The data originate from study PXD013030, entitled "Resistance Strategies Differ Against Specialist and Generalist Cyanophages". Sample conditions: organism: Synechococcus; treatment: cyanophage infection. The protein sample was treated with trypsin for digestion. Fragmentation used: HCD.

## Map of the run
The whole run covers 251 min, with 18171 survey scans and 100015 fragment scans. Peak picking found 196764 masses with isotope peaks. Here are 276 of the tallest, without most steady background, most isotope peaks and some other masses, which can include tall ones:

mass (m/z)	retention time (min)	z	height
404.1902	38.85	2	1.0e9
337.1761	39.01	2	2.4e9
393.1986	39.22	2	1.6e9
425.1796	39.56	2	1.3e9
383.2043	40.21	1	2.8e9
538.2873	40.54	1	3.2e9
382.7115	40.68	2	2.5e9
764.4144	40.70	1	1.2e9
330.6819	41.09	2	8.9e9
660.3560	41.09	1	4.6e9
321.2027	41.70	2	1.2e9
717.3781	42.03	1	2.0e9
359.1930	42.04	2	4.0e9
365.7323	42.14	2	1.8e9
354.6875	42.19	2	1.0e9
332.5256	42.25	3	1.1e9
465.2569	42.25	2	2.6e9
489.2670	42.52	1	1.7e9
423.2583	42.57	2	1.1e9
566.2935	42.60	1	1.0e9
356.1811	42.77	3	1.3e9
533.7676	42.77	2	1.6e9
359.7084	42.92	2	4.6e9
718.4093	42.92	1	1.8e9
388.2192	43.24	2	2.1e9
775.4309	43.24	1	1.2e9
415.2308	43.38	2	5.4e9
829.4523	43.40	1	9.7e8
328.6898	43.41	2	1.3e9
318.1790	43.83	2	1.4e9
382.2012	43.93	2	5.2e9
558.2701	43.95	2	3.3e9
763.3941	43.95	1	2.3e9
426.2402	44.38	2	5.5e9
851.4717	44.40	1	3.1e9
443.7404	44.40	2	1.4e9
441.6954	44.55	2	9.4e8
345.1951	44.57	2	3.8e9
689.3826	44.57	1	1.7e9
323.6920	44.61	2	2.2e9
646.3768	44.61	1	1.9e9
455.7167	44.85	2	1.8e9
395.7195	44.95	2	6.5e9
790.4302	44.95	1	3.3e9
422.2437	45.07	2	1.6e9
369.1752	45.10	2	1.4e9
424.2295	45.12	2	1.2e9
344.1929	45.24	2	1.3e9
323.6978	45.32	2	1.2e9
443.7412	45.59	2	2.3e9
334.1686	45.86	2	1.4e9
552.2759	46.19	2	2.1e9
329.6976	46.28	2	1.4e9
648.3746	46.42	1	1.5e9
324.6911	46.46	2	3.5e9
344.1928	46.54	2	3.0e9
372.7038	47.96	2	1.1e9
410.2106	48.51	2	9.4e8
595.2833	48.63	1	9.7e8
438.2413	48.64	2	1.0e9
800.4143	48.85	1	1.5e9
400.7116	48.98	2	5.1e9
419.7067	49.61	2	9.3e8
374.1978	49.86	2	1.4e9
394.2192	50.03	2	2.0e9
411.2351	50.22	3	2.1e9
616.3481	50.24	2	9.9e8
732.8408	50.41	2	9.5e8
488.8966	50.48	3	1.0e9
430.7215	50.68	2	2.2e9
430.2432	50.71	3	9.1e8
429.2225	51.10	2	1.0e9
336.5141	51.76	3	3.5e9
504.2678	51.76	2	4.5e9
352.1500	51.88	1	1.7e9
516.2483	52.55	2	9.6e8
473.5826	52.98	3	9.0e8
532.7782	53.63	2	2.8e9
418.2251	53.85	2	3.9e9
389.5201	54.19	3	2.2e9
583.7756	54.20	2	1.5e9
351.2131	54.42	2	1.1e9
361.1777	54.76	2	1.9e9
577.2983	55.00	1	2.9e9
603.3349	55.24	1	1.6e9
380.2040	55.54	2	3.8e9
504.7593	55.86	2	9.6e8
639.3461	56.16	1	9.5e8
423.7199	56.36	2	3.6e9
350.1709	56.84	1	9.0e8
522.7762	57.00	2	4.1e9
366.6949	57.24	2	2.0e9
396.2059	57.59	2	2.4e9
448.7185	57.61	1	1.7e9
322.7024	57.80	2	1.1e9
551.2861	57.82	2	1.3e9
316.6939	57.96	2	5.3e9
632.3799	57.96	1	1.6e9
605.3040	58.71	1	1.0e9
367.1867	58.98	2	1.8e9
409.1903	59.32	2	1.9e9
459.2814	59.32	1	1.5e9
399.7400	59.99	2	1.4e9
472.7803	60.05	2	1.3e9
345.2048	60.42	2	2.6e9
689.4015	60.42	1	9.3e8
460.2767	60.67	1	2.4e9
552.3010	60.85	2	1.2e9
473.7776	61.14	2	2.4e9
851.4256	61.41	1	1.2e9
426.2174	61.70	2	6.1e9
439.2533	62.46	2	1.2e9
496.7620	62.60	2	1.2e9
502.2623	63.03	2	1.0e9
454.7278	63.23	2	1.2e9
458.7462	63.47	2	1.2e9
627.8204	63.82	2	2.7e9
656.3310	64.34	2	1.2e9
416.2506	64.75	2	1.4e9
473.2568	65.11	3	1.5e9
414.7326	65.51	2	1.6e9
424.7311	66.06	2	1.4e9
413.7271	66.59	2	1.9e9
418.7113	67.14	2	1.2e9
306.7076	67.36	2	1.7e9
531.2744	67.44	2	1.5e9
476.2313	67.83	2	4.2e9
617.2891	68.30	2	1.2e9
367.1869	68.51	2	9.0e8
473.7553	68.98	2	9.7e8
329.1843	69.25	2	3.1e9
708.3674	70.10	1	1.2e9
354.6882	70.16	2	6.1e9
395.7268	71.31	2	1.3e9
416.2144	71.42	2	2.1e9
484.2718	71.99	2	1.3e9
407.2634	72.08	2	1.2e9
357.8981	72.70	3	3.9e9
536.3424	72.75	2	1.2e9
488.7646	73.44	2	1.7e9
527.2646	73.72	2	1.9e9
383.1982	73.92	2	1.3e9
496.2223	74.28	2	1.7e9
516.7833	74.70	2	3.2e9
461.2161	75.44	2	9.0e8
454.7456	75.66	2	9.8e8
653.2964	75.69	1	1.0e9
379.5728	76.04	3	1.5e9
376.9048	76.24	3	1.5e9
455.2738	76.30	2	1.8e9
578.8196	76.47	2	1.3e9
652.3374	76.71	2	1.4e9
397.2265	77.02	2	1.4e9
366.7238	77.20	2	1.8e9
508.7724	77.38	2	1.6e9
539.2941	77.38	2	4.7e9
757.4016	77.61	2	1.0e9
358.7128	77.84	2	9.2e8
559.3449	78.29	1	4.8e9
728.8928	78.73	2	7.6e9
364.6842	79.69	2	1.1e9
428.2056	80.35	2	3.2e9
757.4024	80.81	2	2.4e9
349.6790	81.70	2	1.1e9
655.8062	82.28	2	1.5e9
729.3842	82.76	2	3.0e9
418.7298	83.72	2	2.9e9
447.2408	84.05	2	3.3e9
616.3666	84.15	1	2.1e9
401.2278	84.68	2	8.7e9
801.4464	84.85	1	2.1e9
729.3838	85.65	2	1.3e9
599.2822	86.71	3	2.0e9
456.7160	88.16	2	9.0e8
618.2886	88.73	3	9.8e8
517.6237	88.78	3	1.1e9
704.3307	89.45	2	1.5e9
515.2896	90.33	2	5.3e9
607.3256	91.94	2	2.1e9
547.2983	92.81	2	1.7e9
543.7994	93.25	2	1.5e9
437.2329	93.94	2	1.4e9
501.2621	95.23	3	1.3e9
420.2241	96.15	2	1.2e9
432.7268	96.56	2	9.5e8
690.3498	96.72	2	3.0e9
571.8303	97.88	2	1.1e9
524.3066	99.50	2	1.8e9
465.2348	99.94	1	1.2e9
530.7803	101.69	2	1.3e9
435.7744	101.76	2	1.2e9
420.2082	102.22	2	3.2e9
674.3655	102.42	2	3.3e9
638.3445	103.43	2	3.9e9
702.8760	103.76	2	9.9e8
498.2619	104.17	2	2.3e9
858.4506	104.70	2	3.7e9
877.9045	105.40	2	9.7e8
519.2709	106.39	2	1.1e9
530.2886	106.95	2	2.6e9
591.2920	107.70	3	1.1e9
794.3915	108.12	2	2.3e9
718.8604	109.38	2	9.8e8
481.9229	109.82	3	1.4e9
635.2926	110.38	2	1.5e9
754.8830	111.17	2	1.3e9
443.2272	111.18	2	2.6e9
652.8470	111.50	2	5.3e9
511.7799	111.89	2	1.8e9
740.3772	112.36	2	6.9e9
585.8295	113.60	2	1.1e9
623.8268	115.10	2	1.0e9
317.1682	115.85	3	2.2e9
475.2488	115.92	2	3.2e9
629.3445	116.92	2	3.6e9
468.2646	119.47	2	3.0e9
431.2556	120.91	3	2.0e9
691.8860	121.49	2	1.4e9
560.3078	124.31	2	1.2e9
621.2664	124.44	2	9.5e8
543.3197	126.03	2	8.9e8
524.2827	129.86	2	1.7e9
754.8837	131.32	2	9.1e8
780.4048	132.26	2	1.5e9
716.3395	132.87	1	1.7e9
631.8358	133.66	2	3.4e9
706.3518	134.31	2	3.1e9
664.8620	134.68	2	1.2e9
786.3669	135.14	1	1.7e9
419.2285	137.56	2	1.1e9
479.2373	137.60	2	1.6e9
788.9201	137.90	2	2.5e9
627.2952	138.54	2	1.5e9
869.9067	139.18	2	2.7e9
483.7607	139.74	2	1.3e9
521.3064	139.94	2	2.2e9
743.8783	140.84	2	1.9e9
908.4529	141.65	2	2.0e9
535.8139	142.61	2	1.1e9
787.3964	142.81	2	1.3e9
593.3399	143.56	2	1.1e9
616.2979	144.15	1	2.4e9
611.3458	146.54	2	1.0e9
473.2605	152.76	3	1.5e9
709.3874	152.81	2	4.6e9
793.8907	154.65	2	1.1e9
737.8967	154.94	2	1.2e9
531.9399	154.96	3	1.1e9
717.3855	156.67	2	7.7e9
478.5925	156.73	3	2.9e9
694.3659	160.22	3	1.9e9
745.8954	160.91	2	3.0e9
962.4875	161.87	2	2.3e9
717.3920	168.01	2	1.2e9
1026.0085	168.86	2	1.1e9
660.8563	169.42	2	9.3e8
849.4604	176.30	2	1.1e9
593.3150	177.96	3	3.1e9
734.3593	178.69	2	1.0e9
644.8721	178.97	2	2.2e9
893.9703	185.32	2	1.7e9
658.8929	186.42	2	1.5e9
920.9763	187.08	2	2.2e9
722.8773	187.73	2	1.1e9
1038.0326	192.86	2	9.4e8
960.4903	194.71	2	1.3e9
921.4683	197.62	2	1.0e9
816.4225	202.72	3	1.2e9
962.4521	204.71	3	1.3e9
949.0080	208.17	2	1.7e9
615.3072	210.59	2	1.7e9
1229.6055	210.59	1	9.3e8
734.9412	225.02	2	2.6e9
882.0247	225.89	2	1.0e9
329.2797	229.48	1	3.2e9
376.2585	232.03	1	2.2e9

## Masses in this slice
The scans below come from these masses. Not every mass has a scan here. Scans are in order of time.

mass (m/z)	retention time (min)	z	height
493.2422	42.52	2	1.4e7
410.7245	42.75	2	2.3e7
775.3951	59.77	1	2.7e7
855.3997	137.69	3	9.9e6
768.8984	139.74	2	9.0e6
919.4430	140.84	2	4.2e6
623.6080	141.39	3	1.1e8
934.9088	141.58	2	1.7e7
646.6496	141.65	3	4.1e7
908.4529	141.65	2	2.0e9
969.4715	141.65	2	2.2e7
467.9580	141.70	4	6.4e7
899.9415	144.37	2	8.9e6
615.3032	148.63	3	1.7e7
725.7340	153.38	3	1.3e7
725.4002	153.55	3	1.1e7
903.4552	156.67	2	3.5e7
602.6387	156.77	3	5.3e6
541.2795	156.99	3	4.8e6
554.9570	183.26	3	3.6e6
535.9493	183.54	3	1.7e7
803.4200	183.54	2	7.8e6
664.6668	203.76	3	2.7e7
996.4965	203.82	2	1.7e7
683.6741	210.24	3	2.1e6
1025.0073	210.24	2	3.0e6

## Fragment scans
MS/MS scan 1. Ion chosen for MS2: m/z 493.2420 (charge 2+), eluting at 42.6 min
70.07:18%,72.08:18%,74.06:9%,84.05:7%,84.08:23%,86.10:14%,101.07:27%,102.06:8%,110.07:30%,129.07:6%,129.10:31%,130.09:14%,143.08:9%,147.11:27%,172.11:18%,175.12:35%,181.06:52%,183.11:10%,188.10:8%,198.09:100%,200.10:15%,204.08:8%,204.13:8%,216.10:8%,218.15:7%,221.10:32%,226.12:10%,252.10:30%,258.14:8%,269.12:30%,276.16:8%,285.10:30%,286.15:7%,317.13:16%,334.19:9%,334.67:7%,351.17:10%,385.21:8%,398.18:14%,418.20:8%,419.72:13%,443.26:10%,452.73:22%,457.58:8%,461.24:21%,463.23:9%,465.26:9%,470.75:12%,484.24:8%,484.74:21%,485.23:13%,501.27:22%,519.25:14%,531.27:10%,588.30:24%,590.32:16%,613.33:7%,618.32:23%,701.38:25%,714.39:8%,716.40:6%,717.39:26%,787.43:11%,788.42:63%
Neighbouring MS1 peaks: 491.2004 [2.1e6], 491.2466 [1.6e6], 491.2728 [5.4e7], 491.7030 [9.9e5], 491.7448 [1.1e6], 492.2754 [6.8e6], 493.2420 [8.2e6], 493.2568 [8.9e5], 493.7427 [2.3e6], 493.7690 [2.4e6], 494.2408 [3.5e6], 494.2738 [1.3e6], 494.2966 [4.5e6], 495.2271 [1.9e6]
Peptide: M(+15.99)HLSPQEK
Confidence: 99%
Fragment matches: 70.07 = imm(P), 84.05 = imm(E-H2O), 84.08 = imm(K-NH3), 86.10 = imm(L/I), 101.07 = imm(Q), 102.06 = imm(E), 110.07 = imm(H), 129.10 = y1-H2O, 130.09 = y1-NH3, 147.11 = y1, 221.10 = b2-CH4SO, 258.14 = y2-H2O, 276.16 = y2, 285.10 = b2, 334.19 = b3-CH4SO, 398.18 = b3, 419.72 = y7++, 461.24 = parent-CH4SO++, 501.27 = y4, 588.30 = y5, 701.38 = y6

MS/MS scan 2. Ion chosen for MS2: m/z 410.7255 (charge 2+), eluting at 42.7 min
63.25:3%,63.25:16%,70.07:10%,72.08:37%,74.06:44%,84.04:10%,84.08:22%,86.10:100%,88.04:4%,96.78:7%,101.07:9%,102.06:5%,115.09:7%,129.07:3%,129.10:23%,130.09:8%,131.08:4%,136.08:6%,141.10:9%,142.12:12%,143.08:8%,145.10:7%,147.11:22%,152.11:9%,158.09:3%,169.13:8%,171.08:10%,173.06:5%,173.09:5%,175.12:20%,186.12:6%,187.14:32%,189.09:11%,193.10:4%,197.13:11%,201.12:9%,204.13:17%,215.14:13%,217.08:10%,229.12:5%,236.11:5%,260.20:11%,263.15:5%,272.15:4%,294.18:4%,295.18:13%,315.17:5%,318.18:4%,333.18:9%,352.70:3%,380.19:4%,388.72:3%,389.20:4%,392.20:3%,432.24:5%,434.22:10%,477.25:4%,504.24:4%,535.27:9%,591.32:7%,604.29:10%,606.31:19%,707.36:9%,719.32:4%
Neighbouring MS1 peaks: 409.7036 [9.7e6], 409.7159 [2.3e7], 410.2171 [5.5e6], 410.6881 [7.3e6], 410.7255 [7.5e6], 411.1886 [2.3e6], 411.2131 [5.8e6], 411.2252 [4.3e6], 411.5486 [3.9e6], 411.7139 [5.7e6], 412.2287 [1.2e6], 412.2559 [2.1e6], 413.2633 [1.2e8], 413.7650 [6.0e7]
Peptide: LTATTE(+57.02)K
Confidence: 75%
Fragment matches: 74.06 = imm(T), 84.08 = imm(K-NH3), 86.10 = imm(L/I), 129.10 = y1-H2O, 130.09 = y1-NH3, 147.11 = y1, 187.14 = a2, 197.13 = b2-H2O, 215.14 = b2, 315.17 = y2-H2O, 333.18 = y2, 434.22 = y3, 535.27 = y4, 606.31 = y5, 707.36 = y6

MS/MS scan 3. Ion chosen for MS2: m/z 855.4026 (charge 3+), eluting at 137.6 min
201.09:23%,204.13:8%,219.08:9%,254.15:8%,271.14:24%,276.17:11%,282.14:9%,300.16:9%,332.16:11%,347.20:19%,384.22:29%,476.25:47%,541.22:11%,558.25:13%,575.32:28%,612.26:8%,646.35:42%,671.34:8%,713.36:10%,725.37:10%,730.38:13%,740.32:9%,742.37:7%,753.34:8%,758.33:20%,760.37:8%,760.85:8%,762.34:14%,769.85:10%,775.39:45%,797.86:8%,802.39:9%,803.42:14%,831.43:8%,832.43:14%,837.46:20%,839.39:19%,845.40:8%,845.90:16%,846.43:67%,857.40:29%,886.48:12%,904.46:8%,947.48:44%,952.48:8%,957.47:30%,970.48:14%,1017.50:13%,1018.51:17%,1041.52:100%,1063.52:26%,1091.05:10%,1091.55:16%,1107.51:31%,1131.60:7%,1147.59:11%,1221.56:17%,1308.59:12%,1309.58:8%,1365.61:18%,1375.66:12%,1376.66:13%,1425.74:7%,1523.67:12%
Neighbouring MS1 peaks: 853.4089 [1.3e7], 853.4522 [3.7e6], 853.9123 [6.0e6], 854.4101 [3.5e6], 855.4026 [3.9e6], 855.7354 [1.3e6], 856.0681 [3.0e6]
Peptide: EAVGSDAQVLAGTGSNC(+57.02)TAEAVEATR
Confidence: 99%
Fragment matches: 201.09 = b2, 276.17 = y2, 282.14 = b3-H2O, 300.16 = b3, 347.20 = y3, 476.25 = y4, 541.22 = b6-H2O, 575.32 = y5, 612.26 = b7-H2O, 646.35 = y6, 740.32 = b8-H2O, 753.34 = y15-H2O++, 758.33 = b8, 762.34 = y15++, 775.39 = y7, 797.86 = y16++, 839.39 = b9-H2O, 845.40 = y17-H2O++, 845.90 = y17-H2O++ M+1, 846.43 = y8, 857.40 = b9, 947.48 = y9, 952.48 = b10-H2O, 970.48 = b10, 1041.52 = b11, 1107.51 = y10, 1221.56 = y11, 1308.59 = y12, 1365.61 = y13, 1523.67 = y15

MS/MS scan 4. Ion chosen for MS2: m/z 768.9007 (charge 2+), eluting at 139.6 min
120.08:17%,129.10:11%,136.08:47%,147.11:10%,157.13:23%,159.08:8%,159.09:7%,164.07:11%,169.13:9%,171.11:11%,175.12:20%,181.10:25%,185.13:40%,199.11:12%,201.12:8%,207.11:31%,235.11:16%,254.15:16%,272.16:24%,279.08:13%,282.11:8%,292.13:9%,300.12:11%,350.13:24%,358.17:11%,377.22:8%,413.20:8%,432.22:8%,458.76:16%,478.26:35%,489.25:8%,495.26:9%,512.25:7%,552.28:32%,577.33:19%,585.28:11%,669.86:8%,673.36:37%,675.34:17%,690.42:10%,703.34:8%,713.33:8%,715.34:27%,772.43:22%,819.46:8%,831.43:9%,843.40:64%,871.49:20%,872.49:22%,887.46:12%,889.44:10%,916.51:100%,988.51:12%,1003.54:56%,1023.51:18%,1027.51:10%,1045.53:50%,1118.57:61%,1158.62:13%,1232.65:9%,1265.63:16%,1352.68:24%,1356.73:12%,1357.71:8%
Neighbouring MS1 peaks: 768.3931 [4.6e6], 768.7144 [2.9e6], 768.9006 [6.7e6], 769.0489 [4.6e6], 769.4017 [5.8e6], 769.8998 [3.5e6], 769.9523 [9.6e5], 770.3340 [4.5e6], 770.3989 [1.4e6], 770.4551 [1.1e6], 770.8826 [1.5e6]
Peptide: LASFDSPELVTTTR
Confidence: 99%
Fragment matches: 120.08 = imm(F), 157.13 = a2, 175.12 = y1, 185.13 = b2, 254.15 = b3-H2O, 272.16 = b3, 282.11 = internal-DSP-H2O, 300.12 = internal-DSP, 350.13 = internal-SFD, 377.22 = y3, 458.76 = y8++, 478.26 = y4, 577.33 = y5, 690.42 = y6, 819.46 = y7, 916.51 = y8, 1003.54 = y9, 1118.57 = y10, 1265.63 = y11, 1352.68 = y12

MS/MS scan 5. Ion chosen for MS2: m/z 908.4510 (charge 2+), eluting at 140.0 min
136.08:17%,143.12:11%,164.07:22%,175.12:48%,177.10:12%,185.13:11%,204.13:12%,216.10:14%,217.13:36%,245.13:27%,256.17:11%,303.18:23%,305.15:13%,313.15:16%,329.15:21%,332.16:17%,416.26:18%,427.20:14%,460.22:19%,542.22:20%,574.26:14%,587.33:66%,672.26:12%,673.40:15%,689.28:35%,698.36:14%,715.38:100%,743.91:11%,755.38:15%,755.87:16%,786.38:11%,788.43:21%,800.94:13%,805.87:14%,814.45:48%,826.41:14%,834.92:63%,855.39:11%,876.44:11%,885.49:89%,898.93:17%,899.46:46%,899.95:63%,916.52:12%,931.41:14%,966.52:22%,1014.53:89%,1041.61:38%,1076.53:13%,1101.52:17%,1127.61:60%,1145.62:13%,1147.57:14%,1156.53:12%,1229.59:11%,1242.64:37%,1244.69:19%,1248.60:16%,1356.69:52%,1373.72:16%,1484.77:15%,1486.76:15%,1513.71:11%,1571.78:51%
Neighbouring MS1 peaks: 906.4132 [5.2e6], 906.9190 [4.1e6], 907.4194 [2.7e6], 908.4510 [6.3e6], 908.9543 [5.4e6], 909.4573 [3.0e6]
Peptide: FPSQNDLEAVQGNIQR
Confidence: 99%
Fragment matches: 175.12 = y1, 216.10 = internal-SQ, 217.13 = a2, 245.13 = b2, 303.18 = y2, 313.15 = internal-PSQ, 332.16 = b3, 416.26 = y3, 427.20 = internal-PSQN, 460.22 = b4, 542.22 = internal-PSQND, 574.26 = b5, 587.33 = y5, 672.26 = b6-NH3, 689.28 = b6, 698.36 = y6-NH3, 715.38 = y6, 814.45 = y7, 826.41 = y15-NH3++, 834.92 = y15++, 885.49 = y8, 899.46 = parent-H2O++, 899.95 = parent-NH3++, 931.41 = b8, 1014.53 = y9, 1101.52 = b10, 1127.61 = y10, 1229.59 = b11, 1242.64 = y11, 1356.69 = y12, 1571.78 = y14

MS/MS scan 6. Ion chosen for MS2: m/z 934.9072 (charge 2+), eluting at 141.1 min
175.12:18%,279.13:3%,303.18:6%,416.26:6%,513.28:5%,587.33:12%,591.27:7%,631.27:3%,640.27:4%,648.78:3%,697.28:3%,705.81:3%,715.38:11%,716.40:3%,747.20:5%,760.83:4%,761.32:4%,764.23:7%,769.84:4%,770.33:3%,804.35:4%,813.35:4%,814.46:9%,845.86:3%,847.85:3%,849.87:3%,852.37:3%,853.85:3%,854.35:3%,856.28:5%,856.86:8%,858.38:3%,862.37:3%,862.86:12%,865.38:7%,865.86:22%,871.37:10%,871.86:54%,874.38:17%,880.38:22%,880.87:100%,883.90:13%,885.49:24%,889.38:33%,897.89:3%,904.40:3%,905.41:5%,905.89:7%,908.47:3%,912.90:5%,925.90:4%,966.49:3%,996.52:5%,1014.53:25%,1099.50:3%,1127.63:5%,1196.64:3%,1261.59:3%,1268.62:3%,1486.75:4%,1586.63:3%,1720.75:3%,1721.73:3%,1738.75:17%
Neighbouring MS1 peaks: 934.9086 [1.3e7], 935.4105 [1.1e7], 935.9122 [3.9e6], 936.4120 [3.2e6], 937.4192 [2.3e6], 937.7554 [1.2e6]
Against scan 5, this peptide measures about 52.91 Da heavier. Shared peaks include that scan's y1, y2, y3, y5, y6, y7, y8 and y9.
Peptide: FPSQNDLEAVQGNIQR + an iron(III) ion in place of three protons (+52.911 Da) (site open)
Confidence: 90%
Fragment matches: 175.12 = y1, 303.18 = y2, 416.26 = y3, 513.28 = y4-NH3, 587.33 = y5, 715.38 = y6, 814.46 = y7, 852.37 = y15-H2O++, 885.49 = y8, 925.90 = parent-H2O++, 996.52 = y9-H2O, 1014.53 = y9, 1721.73 = y15

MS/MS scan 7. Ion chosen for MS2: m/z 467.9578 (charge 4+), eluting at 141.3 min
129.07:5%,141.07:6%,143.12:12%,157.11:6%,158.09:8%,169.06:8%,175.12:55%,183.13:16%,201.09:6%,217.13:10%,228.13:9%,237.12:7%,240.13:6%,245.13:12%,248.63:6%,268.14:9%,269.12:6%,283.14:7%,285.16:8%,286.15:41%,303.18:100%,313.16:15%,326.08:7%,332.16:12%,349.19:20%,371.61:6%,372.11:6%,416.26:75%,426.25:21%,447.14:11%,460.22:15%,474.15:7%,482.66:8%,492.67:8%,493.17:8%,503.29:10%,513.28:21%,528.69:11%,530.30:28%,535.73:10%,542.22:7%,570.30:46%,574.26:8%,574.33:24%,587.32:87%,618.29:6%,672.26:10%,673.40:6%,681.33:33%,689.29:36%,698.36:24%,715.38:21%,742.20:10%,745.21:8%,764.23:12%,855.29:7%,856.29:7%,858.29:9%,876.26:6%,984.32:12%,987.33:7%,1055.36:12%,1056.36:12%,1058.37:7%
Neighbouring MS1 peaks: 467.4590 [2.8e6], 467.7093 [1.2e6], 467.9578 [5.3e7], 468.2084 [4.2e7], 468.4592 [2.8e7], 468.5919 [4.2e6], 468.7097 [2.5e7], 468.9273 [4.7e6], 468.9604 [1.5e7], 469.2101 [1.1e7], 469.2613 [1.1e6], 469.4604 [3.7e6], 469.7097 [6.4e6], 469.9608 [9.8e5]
Same neutral mass as scan 6, in a different charge state and at about the same time. The peaks in common include scan 6's y1, y2, y3, y5 and y6.
Peptide: FPSQNDLEAVQGNIQR with an iron(III) ion in place of three protons (+52.911 Da) (unlocalised)
Confidence: 90%
Fragment matches: 157.11 = y1-H2O, 158.09 = y1-NH3, 175.12 = y1, 201.09 = internal-EA, 217.13 = a2, 228.13 = internal-VQ, 245.13 = b2, 286.15 = y2-NH3, 303.18 = y2, 332.16 = b3, 416.26 = y3, 460.22 = b4, 513.28 = y4-NH3, 530.30 = y4, 570.30 = y5-NH3, 574.26 = b5, 587.32 = y5, 698.36 = y6-NH3, 715.38 = y6, 742.20 = b6, 855.29 = b7, 856.29 = b7 M+1, 984.32 = b8, 1055.36 = b9, 1056.36 = b9 M+1

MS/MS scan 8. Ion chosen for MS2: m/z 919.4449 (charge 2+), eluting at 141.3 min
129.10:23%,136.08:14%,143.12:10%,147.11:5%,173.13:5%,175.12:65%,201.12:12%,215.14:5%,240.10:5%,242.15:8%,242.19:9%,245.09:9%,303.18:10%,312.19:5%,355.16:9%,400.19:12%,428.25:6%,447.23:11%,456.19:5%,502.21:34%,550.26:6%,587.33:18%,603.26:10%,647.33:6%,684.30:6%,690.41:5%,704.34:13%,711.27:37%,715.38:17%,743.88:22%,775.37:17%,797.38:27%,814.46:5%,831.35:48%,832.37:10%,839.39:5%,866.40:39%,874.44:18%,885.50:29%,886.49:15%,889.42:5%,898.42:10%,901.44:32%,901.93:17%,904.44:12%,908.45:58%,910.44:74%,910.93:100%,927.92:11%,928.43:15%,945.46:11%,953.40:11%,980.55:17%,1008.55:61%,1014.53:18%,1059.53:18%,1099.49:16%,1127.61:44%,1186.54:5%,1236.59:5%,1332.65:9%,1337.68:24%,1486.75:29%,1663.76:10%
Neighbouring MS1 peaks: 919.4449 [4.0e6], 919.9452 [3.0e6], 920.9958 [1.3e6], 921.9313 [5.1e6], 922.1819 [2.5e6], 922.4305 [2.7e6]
Against scan 5, the neutral mass is about 21.99 Da heavier. Shared peaks include scan 5's y1, y2, y5, y6, y7, y8, y9 and y10. Shifted by that mass: scan 5's b6 to 711.27, b8 to 953.40.
Peptide: FPSQNDLEAVQGNIQR + a sodium ion in place of a proton (+21.982 Da) (site open)
Confidence: 90%
Fragment matches: 175.12 = y1, 303.18 = y2, 587.33 = y5, 711.27 = b6, 715.38 = y6, 797.38 = y14++, 814.46 = y7, 885.50 = y8, 910.44 = parent-H2O++, 910.93 = parent-NH3++, 953.40 = b8, 1014.53 = y9, 1127.61 = y10, 1663.76 = b15

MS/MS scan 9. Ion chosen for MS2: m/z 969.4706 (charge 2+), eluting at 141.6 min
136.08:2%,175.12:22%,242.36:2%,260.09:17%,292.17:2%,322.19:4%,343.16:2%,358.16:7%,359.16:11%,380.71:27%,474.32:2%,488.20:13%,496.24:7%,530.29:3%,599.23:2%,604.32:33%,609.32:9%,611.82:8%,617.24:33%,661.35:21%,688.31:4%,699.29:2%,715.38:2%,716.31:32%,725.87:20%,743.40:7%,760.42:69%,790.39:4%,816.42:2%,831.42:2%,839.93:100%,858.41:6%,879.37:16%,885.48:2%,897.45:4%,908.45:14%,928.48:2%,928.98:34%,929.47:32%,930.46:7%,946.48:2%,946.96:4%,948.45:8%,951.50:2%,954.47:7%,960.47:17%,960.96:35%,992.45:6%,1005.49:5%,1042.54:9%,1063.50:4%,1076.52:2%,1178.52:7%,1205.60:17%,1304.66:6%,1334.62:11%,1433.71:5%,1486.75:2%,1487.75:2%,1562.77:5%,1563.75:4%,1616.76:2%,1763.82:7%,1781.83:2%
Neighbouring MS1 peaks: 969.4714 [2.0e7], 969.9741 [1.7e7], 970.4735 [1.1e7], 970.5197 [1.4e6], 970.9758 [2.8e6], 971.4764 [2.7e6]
Peptide: (+57.02)-SDVEEVYLADRPANFR
Confidence: 65%
Not ruled out: SD(+57.02)VEEVYLADRPANFR (10%)
Fragment matches, assuming the first: 136.08 = imm(Y), 175.12 = y1, 260.09 = b2, 322.19 = y2, 358.16 = internal-VEE, 359.16 = b3, 488.20 = b4, 530.29 = y9++, 599.23 = b5-H2O, 604.32 = y5, 611.82 = y10++, 617.24 = b5, 661.35 = y11++, 688.31 = a6, 716.31 = b6, 725.87 = y12++, 743.40 = y6-NH3, 760.42 = y6, 790.39 = y13++, 831.42 = y14-NH3++, 839.93 = y14++, 858.41 = y7-NH3, 879.37 = b7, 897.45 = y15++, 928.48 = y8-H2O, 929.47 = y8-NH3, 946.48 = y8, 960.47 = parent-H2O++, 960.96 = parent-NH3++, 992.45 = b8, 1042.54 = y9-NH3, 1063.50 = b9, 1178.52 = b10, 1205.60 = y10-NH3, 1334.62 = b11, 1433.71 = y12-NH3, 1562.77 = y13-NH3, 1616.76 = b14, 1763.82 = b15

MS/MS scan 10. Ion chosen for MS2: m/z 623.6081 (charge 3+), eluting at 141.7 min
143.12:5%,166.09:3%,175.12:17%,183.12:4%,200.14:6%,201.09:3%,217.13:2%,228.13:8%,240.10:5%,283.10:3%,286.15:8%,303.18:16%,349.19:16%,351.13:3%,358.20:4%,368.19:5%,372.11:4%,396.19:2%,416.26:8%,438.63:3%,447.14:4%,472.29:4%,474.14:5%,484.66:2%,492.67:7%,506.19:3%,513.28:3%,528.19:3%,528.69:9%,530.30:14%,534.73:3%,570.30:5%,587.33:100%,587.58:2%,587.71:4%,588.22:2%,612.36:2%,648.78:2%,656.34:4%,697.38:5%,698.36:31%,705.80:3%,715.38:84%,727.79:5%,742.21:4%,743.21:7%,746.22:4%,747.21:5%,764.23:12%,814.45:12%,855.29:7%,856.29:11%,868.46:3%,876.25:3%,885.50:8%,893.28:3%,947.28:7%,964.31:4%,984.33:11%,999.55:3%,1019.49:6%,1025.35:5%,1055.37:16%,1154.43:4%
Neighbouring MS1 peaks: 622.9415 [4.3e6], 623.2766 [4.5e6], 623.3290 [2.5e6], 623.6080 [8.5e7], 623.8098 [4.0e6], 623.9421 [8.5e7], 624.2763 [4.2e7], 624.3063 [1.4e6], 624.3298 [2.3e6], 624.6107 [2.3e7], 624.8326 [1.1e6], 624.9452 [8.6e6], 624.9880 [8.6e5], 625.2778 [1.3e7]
The same neutral mass as scan 7, at another charge and at about the same time. Shared peaks include scan 7's b8, b9, y1, y2, y3, y4, y5 and y6.
Peptide: FPSQNDLEAVQGNIQR with an iron(III) ion in place of three protons (+52.911 Da); the site is not settled
Confidence: 90%
Fragment matches: 175.12 = y1, 200.14 = internal-VQ-CO, 201.09 = internal-EA, 217.13 = a2, 228.13 = internal-VQ, 286.15 = y2-NH3, 303.18 = y2, 358.20 = y6++, 416.26 = y3, 513.28 = y4-NH3, 530.30 = y4, 570.30 = y5-NH3, 587.33 = y5, 698.36 = y6-NH3, 715.38 = y6, 742.21 = b6, 814.45 = y7, 855.29 = b7, 868.46 = y8-NH3, 885.50 = y8, 984.33 = b8, 1055.37 = b9, 1154.43 = b10

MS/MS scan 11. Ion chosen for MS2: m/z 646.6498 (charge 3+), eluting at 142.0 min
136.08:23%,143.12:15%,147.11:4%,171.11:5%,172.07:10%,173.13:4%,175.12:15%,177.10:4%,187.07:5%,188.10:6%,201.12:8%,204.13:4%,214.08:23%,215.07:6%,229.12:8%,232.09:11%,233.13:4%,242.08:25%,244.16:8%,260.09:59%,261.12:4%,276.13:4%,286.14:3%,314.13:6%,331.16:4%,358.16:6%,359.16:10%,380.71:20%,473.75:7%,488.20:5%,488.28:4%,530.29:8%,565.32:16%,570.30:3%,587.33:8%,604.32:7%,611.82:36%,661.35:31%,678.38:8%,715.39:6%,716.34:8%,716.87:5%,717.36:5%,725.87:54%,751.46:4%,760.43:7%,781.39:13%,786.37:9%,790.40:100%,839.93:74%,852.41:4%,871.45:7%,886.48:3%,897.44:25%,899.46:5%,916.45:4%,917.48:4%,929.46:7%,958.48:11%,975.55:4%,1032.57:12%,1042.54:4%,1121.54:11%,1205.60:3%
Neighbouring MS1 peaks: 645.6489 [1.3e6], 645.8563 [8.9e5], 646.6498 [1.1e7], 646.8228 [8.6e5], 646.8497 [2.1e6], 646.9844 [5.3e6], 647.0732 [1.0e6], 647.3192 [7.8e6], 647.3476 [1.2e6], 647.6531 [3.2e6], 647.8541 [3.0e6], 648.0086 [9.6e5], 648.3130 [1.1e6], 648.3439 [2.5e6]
Peptide: (+57.02)-SDVEEVYLADRPANFR
Confidence: 85%
Fragment matches: 136.08 = imm(Y), 175.12 = y1, 187.07 = internal-AD, 201.12 = internal-VE-CO, 229.12 = internal-VE, 232.09 = a2, 242.08 = b2-H2O, 260.09 = b2, 331.16 = a3, 358.16 = internal-VEE, 359.16 = b3, 380.71 = y6++, 473.75 = y8++, 488.20 = b4, 530.29 = y9++, 604.32 = y5, 611.82 = y10++, 661.35 = y11++, 716.34 = b12++, 716.87 = y12-H2O++, 717.36 = y12-NH3++, 725.87 = y12++, 760.43 = y6, 781.39 = y13-H2O++, 790.40 = y13++, 839.93 = y14++, 897.44 = y15++, 929.46 = y8-NH3, 1042.54 = y9-NH3, 1205.60 = y10-NH3

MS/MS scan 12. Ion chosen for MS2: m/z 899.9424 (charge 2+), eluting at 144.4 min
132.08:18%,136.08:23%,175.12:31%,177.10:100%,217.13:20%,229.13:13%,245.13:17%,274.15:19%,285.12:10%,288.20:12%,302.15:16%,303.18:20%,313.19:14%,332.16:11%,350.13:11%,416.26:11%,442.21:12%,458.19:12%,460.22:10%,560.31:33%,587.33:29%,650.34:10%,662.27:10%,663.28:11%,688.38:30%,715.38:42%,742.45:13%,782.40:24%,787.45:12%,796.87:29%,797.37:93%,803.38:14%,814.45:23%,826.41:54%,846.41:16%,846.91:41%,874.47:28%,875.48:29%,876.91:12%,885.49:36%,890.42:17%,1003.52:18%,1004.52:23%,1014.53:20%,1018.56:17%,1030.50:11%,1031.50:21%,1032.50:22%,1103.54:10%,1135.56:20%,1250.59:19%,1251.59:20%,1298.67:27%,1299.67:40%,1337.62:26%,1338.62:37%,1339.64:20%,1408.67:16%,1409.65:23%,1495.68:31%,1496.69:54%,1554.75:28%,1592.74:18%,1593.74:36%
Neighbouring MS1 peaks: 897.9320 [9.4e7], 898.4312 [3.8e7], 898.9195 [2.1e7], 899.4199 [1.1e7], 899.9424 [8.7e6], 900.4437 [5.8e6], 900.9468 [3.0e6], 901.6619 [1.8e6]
Against scan 5, this peptide measures about 17.02 Da lighter. The peaks in common include that scan's y1, y2, y3, y5, y6, y7, y8 and y9. Moved by the same mass, divided by the ion's charge: that scan's y14 to 1554.75, y15++ to 826.41.
Peptide: FPSQN(-17.03)DLEAVQGNIQR
Confidence: 70%
Fragment matches: 175.12 = y1, 217.13 = a2, 245.13 = b2, 303.18 = y2, 332.16 = b3, 416.26 = y3, 442.21 = b4-H2O, 460.22 = b4, 587.33 = y5, 715.38 = y6, 814.45 = y7, 826.41 = y15++, 885.49 = y8, 1014.53 = y9, 1496.69 = b14, 1554.75 = y14

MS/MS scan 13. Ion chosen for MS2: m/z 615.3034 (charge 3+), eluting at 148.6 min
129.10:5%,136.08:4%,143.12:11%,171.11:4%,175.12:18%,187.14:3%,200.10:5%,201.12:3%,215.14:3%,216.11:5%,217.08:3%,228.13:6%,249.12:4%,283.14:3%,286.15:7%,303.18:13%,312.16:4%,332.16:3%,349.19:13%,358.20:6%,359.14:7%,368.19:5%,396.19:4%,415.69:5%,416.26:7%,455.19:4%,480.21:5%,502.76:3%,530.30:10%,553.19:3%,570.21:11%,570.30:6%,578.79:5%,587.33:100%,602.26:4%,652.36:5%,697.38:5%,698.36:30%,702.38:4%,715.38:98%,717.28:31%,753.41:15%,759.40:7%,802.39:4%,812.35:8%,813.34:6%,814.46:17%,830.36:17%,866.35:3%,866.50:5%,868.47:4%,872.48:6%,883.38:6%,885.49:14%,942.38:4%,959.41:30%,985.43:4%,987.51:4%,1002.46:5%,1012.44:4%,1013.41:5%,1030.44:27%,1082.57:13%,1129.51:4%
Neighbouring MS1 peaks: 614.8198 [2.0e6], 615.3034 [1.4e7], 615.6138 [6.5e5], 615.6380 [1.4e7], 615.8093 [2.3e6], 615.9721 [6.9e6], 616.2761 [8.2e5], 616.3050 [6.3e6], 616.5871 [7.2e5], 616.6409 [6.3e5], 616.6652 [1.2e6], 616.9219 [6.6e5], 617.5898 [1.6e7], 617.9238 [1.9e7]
Relative to scan 5, the neutral mass is about 28.00 Da heavier. The peaks in common include scan 5's y1, y2, y3, y5, y6, y7 and y8. Shifted by that mass: scan 5's b5 to 602.26, b6 to 717.28, b8 to 959.41, b10 to 1129.51.
Peptide: FPS(+27.99)QNDLEAVQGNIQR
Confidence: 70%
Not ruled out: (+27.99)-FPSQNDLEAVQGNIQR (10%)
Fragment matches, assuming the first: 143.12 = internal-AV-CO, 171.11 = internal-AV, 175.12 = y1, 228.13 = internal-VQ, 286.15 = y2-NH3, 303.18 = y2, 332.16 = a3, 358.20 = y6++, 416.26 = y3, 455.19 = internal-PS(+27.99)QN, 530.30 = y4, 570.21 = internal-PS(+27.99)QND, 570.30 = y5-NH3, 587.33 = y5, 602.26 = b5, 698.36 = y6-NH3, 715.38 = y6, 717.28 = b6, 812.35 = b7-H2O, 813.34 = b7-NH3, 814.46 = y7, 830.36 = b7, 868.47 = y8-NH3, 885.49 = y8, 942.38 = b8-NH3, 959.41 = b8, 1002.46 = a9, 1012.44 = b9-H2O, 1013.41 = b9-NH3, 1030.44 = b9, 1129.51 = b10

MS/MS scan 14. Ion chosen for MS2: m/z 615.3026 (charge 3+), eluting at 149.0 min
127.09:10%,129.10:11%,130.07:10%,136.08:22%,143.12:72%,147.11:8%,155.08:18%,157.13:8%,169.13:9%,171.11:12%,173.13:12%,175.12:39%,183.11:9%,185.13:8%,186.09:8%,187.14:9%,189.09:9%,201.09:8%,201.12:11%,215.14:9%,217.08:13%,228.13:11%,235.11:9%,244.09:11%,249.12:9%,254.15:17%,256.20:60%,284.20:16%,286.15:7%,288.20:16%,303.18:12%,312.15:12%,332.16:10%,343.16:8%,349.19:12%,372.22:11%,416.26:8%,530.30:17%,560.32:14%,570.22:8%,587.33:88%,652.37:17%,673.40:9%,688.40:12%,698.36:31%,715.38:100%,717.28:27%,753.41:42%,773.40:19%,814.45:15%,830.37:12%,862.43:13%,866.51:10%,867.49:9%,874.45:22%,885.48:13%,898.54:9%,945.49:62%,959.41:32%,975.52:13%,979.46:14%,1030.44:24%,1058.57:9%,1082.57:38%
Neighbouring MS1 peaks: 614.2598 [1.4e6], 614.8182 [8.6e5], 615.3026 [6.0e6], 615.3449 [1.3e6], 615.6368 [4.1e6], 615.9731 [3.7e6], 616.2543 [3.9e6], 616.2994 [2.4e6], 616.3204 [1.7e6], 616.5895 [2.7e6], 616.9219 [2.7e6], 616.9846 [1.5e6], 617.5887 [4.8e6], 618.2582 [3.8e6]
Peptide: FPS(+27.99)QNDLEAVQGNIQR
Confidence: 45%
Not ruled out: (+27.99)-FPSQNDLEAVQGNIQR (20%)
Fragment matches, assuming the first: 175.12 = y1, 286.15 = y2-NH3, 303.18 = y2, 332.16 = a3, 343.16 = internal-NDL, 416.26 = y3, 530.30 = y4, 570.22 = internal-PS(+27.99)QND, 587.33 = y5, 698.36 = y6-NH3, 715.38 = y6, 717.28 = b6, 814.45 = y7, 830.37 = b7, 885.48 = y8, 959.41 = b8, 1030.44 = b9

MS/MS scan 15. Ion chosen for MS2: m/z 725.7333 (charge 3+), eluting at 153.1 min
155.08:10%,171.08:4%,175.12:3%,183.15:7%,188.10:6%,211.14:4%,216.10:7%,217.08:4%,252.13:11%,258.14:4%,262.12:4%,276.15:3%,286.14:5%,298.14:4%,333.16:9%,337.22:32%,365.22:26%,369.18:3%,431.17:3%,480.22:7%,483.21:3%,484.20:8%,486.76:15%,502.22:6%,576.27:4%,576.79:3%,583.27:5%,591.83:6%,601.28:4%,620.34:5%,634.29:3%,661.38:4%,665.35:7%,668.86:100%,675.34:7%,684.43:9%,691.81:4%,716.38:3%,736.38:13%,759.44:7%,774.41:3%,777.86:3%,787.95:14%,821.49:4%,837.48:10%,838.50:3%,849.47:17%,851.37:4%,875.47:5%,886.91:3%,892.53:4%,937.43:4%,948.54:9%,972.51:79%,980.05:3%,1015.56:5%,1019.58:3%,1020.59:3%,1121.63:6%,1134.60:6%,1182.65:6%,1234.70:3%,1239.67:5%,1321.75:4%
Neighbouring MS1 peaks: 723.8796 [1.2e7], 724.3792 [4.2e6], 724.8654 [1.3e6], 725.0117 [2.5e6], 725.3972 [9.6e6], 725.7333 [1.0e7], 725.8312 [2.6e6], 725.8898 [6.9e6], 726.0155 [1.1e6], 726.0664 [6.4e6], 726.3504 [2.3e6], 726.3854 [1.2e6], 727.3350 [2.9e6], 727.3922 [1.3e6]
Peptide: NTN(+0.98)GIVGPVSLTQAHPVLVEK picked at isotope +1
Confidence: 90%
Fragment matches: 188.10 = a2, 216.10 = b2, 258.14 = y2-H2O, 276.15 = y2, 483.21 = b5-H2O, 484.20 = b5-NH3, 583.27 = b6-NH3, 661.38 = y12++, 684.43 = y6, 759.44 = y14++, 787.95 = y15++, 821.49 = y7, 837.48 = y16++, 892.53 = y8, 980.05 = y19++, 1020.59 = y9, 1121.63 = y10, 1321.75 = y12

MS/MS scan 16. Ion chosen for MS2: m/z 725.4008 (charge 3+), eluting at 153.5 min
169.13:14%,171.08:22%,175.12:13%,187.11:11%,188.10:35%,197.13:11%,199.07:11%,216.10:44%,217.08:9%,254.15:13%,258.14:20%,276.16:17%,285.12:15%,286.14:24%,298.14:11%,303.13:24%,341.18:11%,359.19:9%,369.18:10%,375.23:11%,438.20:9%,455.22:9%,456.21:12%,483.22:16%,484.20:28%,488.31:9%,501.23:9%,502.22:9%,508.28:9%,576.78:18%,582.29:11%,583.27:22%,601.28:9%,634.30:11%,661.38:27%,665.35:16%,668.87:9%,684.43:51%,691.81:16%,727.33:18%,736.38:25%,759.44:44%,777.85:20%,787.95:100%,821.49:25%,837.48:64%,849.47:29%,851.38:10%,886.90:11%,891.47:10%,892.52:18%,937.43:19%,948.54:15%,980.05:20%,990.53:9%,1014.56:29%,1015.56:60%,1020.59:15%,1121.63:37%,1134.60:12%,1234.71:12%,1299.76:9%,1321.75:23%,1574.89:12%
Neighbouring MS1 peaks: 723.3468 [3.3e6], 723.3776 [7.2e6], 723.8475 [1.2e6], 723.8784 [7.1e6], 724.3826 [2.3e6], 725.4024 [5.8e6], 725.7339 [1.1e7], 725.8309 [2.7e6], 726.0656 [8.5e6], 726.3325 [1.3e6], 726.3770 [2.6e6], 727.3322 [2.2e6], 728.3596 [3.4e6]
Peptide: NTN(+0.98)GIVGPVSLTQAHPVLVEK
Confidence: 95%
Fragment matches: 169.13 = internal-PV-CO, 187.11 = internal-VS, 188.10 = a2, 197.13 = internal-PV, 199.07 = b2-NH3, 216.10 = b2, 217.08 = internal-TN(+0.98), 254.15 = internal-VGP, 258.14 = y2-H2O, 276.16 = y2, 286.14 = internal-N(+0.98)GI, 303.13 = a3, 341.18 = internal-GPVS, 375.23 = y3, 483.22 = b5-H2O, 484.20 = b5-NH3, 488.31 = y4, 501.23 = b5, 582.29 = b6-H2O, 583.27 = b6-NH3, 661.38 = y12++, 684.43 = y6, 759.44 = y14++, 787.95 = y15++, 821.49 = y7, 837.48 = y16++, 892.52 = y8, 980.05 = y19++, 1020.59 = y9, 1121.63 = y10, 1234.71 = y11, 1321.75 = y12, 1574.89 = y15

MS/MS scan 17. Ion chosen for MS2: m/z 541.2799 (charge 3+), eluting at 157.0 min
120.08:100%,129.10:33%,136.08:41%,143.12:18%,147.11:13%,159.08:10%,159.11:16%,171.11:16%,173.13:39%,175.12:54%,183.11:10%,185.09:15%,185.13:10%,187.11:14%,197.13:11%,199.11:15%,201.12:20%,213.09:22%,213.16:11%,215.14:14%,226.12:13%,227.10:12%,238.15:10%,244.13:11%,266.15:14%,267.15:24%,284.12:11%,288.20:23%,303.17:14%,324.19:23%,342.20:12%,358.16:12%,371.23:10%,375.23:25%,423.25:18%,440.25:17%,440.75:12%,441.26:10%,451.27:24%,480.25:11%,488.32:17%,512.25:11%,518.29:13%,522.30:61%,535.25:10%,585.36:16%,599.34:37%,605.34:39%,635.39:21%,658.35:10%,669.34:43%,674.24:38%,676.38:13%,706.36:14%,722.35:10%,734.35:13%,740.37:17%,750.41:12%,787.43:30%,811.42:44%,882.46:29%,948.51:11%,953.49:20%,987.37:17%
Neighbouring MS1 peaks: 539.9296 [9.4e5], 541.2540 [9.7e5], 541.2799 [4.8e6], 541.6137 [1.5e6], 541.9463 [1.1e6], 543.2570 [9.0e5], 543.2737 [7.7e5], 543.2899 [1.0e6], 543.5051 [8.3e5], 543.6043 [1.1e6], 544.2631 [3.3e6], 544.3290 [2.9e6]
Peptide: KLEDLPDAAM(+15.99)AYLR
Confidence: 99%
Fragment matches: 136.08 = imm(Y), 175.12 = y1, 284.12 = internal-PDA, 288.20 = y2, 358.16 = internal-LED, 371.23 = b3, 451.27 = y3, 480.25 = y9-CH4SO++, 512.25 = y9++, 522.30 = y4, 599.34 = b5, 605.34 = y5-CH4SO, 669.34 = y5, 676.38 = y6-CH4SO, 740.37 = y6, 811.42 = b7, 882.46 = b8, 953.49 = b9

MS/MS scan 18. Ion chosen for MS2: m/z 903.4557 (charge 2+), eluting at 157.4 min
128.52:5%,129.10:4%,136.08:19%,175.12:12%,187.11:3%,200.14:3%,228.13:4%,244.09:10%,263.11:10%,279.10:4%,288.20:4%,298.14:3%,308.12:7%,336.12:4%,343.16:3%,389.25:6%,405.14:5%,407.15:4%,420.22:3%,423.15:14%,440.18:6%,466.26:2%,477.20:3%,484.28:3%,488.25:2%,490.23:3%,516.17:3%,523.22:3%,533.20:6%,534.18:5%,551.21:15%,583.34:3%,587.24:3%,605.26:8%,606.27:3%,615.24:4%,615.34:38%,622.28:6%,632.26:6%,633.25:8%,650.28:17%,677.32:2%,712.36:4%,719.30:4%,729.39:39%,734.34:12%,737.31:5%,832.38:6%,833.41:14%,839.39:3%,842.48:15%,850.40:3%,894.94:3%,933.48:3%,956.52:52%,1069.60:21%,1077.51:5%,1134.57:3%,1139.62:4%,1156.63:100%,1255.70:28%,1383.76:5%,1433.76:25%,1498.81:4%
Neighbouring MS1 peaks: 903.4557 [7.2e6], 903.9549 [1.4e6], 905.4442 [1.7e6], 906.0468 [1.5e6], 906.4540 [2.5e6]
Peptide: SGYDQVSININPETIR
Confidence: 99%
Fragment matches: 136.08 = imm(Y), 175.12 = y1, 187.11 = internal-VS, 200.14 = internal-QV-CO, 228.13 = internal-QV, 244.09 = internal-DQ, 279.10 = internal-YD, 288.20 = y2, 308.12 = b3, 336.12 = internal-GYD, 343.16 = internal-DQV, 389.25 = y3, 405.14 = b4-H2O, 423.15 = b4, 523.22 = a5, 533.20 = b5-H2O, 534.18 = b5-NH3, 551.21 = b5, 615.34 = y5, 622.28 = a6, 632.26 = b6-H2O, 633.25 = b6-NH3, 650.28 = b6, 712.36 = y6-NH3, 719.30 = b7-H2O, 729.39 = y6, 737.31 = b7, 832.38 = b8-H2O, 842.48 = y7, 894.94 = parent-NH3++, 956.52 = y8, 1069.60 = y9, 1077.51 = b10, 1156.63 = y10, 1255.70 = y11, 1383.76 = y12

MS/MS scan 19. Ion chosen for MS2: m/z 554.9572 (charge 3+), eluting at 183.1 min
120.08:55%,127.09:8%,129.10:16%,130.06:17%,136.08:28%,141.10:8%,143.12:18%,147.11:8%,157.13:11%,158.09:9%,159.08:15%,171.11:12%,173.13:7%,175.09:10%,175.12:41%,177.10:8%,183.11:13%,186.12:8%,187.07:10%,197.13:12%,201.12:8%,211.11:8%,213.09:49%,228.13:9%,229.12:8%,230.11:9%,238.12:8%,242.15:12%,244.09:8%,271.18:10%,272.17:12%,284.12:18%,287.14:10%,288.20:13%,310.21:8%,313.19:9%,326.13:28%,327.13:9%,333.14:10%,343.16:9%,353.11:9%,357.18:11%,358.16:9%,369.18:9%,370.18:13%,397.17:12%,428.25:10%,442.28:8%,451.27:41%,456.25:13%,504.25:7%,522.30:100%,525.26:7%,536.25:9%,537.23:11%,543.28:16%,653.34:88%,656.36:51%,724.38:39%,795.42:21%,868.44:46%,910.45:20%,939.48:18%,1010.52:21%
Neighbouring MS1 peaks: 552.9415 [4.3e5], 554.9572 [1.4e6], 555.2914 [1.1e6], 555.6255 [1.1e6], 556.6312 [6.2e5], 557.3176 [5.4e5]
Peptide: (+57.02)-KLEDLPDAAMAYLR
Confidence: 35%
Not ruled out: K(+57.02)LEDLPDAAMAYLR (25%); KLE(+57.02)DLPDAAMAYLR (20%)
Fragment matches, assuming the first: 136.08 = imm(Y), 141.10 = b2-H2O++, 158.09 = y1-NH3, 159.08 = internal-DA-CO, 175.12 = y1, 186.12 = b1, 187.07 = internal-DA, 201.12 = internal-DL-CO, 213.09 = internal-PD, 229.12 = internal-DL, 271.18 = y2-NH3, 284.12 = internal-PDA, 288.20 = y2, 358.16 = internal-LED, 428.25 = b3, 451.27 = y3, 504.25 = y9++, 522.30 = y4, 525.26 = b4-H2O, 543.28 = b4, 653.34 = y5, 656.36 = b5, 724.38 = y6, 795.42 = y7, 868.44 = b7, 910.45 = y8, 939.48 = b8, 1010.52 = b9

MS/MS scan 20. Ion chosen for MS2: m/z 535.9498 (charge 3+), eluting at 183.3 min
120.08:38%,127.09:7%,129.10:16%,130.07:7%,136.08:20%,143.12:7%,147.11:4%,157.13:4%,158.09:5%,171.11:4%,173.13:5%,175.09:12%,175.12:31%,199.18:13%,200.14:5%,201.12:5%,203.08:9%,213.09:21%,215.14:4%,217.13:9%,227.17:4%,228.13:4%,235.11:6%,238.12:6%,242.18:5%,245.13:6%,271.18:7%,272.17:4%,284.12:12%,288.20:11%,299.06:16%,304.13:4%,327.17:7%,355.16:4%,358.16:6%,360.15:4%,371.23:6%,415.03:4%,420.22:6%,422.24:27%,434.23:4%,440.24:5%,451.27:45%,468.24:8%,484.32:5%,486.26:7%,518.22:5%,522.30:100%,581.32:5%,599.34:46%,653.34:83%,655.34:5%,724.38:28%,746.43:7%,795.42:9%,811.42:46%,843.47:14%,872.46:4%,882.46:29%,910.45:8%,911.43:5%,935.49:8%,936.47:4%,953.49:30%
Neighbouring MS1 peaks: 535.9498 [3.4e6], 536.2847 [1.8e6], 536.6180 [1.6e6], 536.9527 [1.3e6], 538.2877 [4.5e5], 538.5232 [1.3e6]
Relative to scan 17, this peptide measures about 15.99 Da lighter. The peaks in common include scan 17's b5, b7, b8, b9, y1, y2, y3 and y4. Moved by the same mass: that scan's y5 to 653.34, y6 to 724.38.
Peptide: KLEDLPDAAMAYLR
Confidence: 99%
Fragment matches: 136.08 = imm(Y), 158.09 = y1-NH3, 175.09 = internal-AM-CO, 175.12 = y1, 203.08 = internal-AM, 213.09 = internal-PD, 235.11 = internal-AY, 242.18 = b2, 271.18 = y2-NH3, 284.12 = internal-PDA, 288.20 = y2, 327.17 = y5++, 358.16 = internal-LED, 371.23 = b3, 451.27 = y3, 468.24 = b4-H2O, 486.26 = b4, 522.30 = y4, 599.34 = b5, 653.34 = y5, 724.38 = y6, 795.42 = y7, 811.42 = b7, 882.46 = b8, 910.45 = y8, 935.49 = b9-H2O, 936.47 = b9-NH3, 953.49 = b9

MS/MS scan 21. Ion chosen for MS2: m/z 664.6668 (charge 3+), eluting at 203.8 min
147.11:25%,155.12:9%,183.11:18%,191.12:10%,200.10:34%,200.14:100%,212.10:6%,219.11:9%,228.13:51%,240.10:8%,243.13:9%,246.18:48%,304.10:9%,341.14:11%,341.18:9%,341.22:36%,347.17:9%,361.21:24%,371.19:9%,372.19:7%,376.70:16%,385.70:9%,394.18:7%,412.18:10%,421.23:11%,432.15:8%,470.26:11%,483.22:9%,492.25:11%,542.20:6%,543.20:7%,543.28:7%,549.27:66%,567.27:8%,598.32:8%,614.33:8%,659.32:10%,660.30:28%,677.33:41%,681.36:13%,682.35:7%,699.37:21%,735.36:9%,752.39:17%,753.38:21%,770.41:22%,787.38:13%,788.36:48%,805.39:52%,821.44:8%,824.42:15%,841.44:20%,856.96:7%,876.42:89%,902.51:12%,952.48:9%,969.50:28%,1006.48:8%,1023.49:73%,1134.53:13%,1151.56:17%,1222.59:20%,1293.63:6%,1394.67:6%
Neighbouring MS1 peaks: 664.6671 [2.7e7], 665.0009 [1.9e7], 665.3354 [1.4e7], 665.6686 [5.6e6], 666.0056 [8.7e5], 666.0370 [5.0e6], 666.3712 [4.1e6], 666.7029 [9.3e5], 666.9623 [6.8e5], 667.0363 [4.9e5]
Peptide: NLLEQTAAQFAQQGMDVK
Confidence: 99%
Fragment matches: 147.11 = y1, 191.12 = internal-FA-CO, 200.10 = internal-AQ, 200.14 = a2, 219.11 = internal-FA, 228.13 = b2, 243.13 = internal-LE, 246.18 = y2, 304.10 = internal-GMD, 341.22 = b3, 347.17 = internal-AQF, 361.21 = y3, 371.19 = internal-LEQ, 372.19 = internal-QTAA, 432.15 = internal-QGMD, 470.26 = b4, 492.25 = y4, 549.27 = y5, 567.27 = y10-H2O++, 598.32 = b5, 659.32 = y6-H2O, 660.30 = y6-NH3, 677.33 = y6, 681.36 = b6-H2O, 699.37 = b6, 752.39 = b7-H2O, 753.38 = b7-NH3, 770.41 = b7, 787.38 = y7-H2O, 788.36 = y7-NH3, 805.39 = y7, 824.42 = b8-NH3, 841.44 = b8, 876.42 = y8, 952.48 = b9-NH3, 969.50 = b9, 1023.49 = y9, 1134.53 = y10-NH3, 1151.56 = y10, 1222.59 = y11, 1293.63 = y12, 1394.67 = y13

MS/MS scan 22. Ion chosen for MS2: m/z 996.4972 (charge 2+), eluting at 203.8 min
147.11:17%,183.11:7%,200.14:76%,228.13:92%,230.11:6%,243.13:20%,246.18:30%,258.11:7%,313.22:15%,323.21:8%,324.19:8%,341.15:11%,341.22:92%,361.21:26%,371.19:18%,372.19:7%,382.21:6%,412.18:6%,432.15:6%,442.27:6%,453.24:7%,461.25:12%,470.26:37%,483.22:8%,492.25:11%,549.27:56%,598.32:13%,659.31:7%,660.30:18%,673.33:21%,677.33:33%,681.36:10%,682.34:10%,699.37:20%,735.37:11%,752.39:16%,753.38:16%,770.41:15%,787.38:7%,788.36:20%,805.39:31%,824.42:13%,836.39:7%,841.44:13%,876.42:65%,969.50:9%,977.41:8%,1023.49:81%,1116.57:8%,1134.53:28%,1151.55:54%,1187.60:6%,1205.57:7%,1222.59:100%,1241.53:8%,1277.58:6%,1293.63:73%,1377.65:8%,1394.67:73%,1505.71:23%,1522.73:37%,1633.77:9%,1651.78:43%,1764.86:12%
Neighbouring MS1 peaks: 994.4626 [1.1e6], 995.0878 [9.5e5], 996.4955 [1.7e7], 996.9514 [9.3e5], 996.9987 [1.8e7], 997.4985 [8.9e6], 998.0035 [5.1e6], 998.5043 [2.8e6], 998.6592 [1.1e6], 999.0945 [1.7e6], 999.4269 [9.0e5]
The same neutral mass as scan 21, at another charge and at about the same time. Recurring here: that scan's y6, y7, y8, y9, y10, y11, y12 and y13.
Peptide: NLLEQTAAQFAQQGMDVK
Confidence: 99%
Fragment matches: 147.11 = y1, 200.14 = a2, 228.13 = b2, 230.11 = internal-QT, 243.13 = internal-LE, 246.18 = y2, 258.11 = internal-EQ, 313.22 = a3, 323.21 = b3-H2O, 324.19 = b3-NH3, 341.22 = b3, 361.21 = y3, 371.19 = internal-LEQ, 372.19 = internal-QTAA, 432.15 = internal-QGMD, 442.27 = a4, 453.24 = b4-NH3, 470.26 = b4, 492.25 = y4, 549.27 = y5, 598.32 = b5, 659.31 = y6-H2O, 660.30 = y6-NH3, 677.33 = y6, 681.36 = b6-H2O, 682.34 = b6-NH3, 699.37 = b6, 752.39 = b7-H2O, 753.38 = b7-NH3, 770.41 = b7, 787.38 = y7-H2O, 788.36 = y7-NH3, 805.39 = y7, 824.42 = b8-NH3, 841.44 = b8, 876.42 = y8, 969.50 = b9, 1023.49 = y9, 1116.57 = b10, 1134.53 = y10-NH3, 1151.55 = y10, 1187.60 = b11, 1205.57 = y11-NH3, 1222.59 = y11, 1293.63 = y12, 1377.65 = y13-NH3, 1394.67 = y13, 1505.71 = y14-NH3, 1522.73 = y14, 1633.77 = y15-H2O, 1651.78 = y15, 1764.86 = y16

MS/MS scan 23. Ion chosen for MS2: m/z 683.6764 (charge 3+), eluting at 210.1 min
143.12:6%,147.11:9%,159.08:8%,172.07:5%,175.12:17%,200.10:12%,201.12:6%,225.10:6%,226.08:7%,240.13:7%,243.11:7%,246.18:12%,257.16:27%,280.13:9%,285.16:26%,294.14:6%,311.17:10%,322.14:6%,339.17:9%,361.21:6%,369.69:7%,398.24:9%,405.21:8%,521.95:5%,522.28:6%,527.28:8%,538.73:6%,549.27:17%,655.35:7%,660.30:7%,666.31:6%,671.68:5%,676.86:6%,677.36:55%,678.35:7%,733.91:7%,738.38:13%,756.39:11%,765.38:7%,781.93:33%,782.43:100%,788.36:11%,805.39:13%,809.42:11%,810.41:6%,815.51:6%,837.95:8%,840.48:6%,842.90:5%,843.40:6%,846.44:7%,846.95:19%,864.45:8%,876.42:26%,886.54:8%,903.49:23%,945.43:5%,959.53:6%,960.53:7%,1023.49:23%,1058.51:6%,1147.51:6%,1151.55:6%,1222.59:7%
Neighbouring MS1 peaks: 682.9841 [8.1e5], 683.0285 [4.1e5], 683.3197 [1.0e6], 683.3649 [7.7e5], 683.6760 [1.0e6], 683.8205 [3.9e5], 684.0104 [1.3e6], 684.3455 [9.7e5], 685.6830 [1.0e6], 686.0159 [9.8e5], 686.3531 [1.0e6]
Compared with scan 22, this peptide measures about 57.03 Da heavier. Shared peaks include that scan's y2, y3, y5, y7, y8, y9, y10 and y11. Shifted by that mass: scan 22's b2 to 285.16, b3 to 398.24, b4 to 527.28, b5 to 655.35, b6 to 756.39.
Peptide: (+57.02)-NLLEQTAAQFAQQGMDVK
Confidence: 90%
Fragment matches: 147.11 = y1, 172.07 = b1, 246.18 = y2, 257.16 = a2, 285.16 = b2, 339.17 = y6++, 361.21 = y3, 398.24 = b3, 527.28 = b4, 549.27 = y5, 655.35 = b5, 660.30 = y6-NH3, 738.38 = b6-H2O, 756.39 = b6, 788.36 = y7-NH3, 805.39 = y7, 809.42 = b7-H2O, 810.41 = b7-NH3, 876.42 = y8, 1023.49 = y9, 1151.55 = y10, 1222.59 = y11

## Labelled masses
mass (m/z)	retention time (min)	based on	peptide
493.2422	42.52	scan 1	M(+15.99)HLSPQEK
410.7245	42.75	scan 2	LTATTE(+57.02)K (uncertain)
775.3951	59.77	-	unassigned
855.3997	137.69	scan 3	EAVGSDAQVLAGTGSNC(+57.02)TAEAVEATR
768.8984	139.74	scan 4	LASFDSPELVTTTR
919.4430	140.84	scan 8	FPSQNDLEAVQGNIQR plus a sodium ion in place of a proton (+21.982 Da), site not determined
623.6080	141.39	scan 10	FPSQNDLEAVQGNIQR, carrying an iron(III) ion in place of three protons (+52.911 Da) at an undetermined site
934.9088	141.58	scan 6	FPSQNDLEAVQGNIQR + an iron(III) ion in place of three protons (+52.911 Da) (site open)
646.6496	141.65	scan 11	(+57.02)-SDVEEVYLADRPANFR
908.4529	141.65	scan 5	FPSQNDLEAVQGNIQR
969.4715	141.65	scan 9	(+57.02)-SDVEEVYLADRPANFR (uncertain)
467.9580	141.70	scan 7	FPSQNDLEAVQGNIQR with an iron(III) ion in place of three protons (+52.911 Da) (unlocalised)
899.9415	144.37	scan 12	FPSQN(-17.03)DLEAVQGNIQR (uncertain)
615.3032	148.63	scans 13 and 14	FPS(+27.99)QNDLEAVQGNIQR (uncertain)
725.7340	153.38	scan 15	NTN(+0.98)GIVGPVSLTQAHPVLVEK picked at isotope +1
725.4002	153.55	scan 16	NTN(+0.98)GIVGPVSLTQAHPVLVEK
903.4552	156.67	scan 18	SGYDQVSININPETIR
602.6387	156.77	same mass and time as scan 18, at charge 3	SGYDQVSININPETIR
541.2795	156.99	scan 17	KLEDLPDAAM(+15.99)AYLR
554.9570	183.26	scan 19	(+57.02)-KLEDLPDAAMAYLR (only a guess)
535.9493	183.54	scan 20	KLEDLPDAAMAYLR
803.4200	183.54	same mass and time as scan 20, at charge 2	KLEDLPDAAMAYLR
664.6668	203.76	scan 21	NLLEQTAAQFAQQGMDVK
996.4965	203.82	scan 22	NLLEQTAAQFAQQGMDVK
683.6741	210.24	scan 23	(+57.02)-NLLEQTAAQFAQQGMDVK
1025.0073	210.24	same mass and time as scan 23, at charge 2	(+57.02)-NLLEQTAAQFAQQGMDVK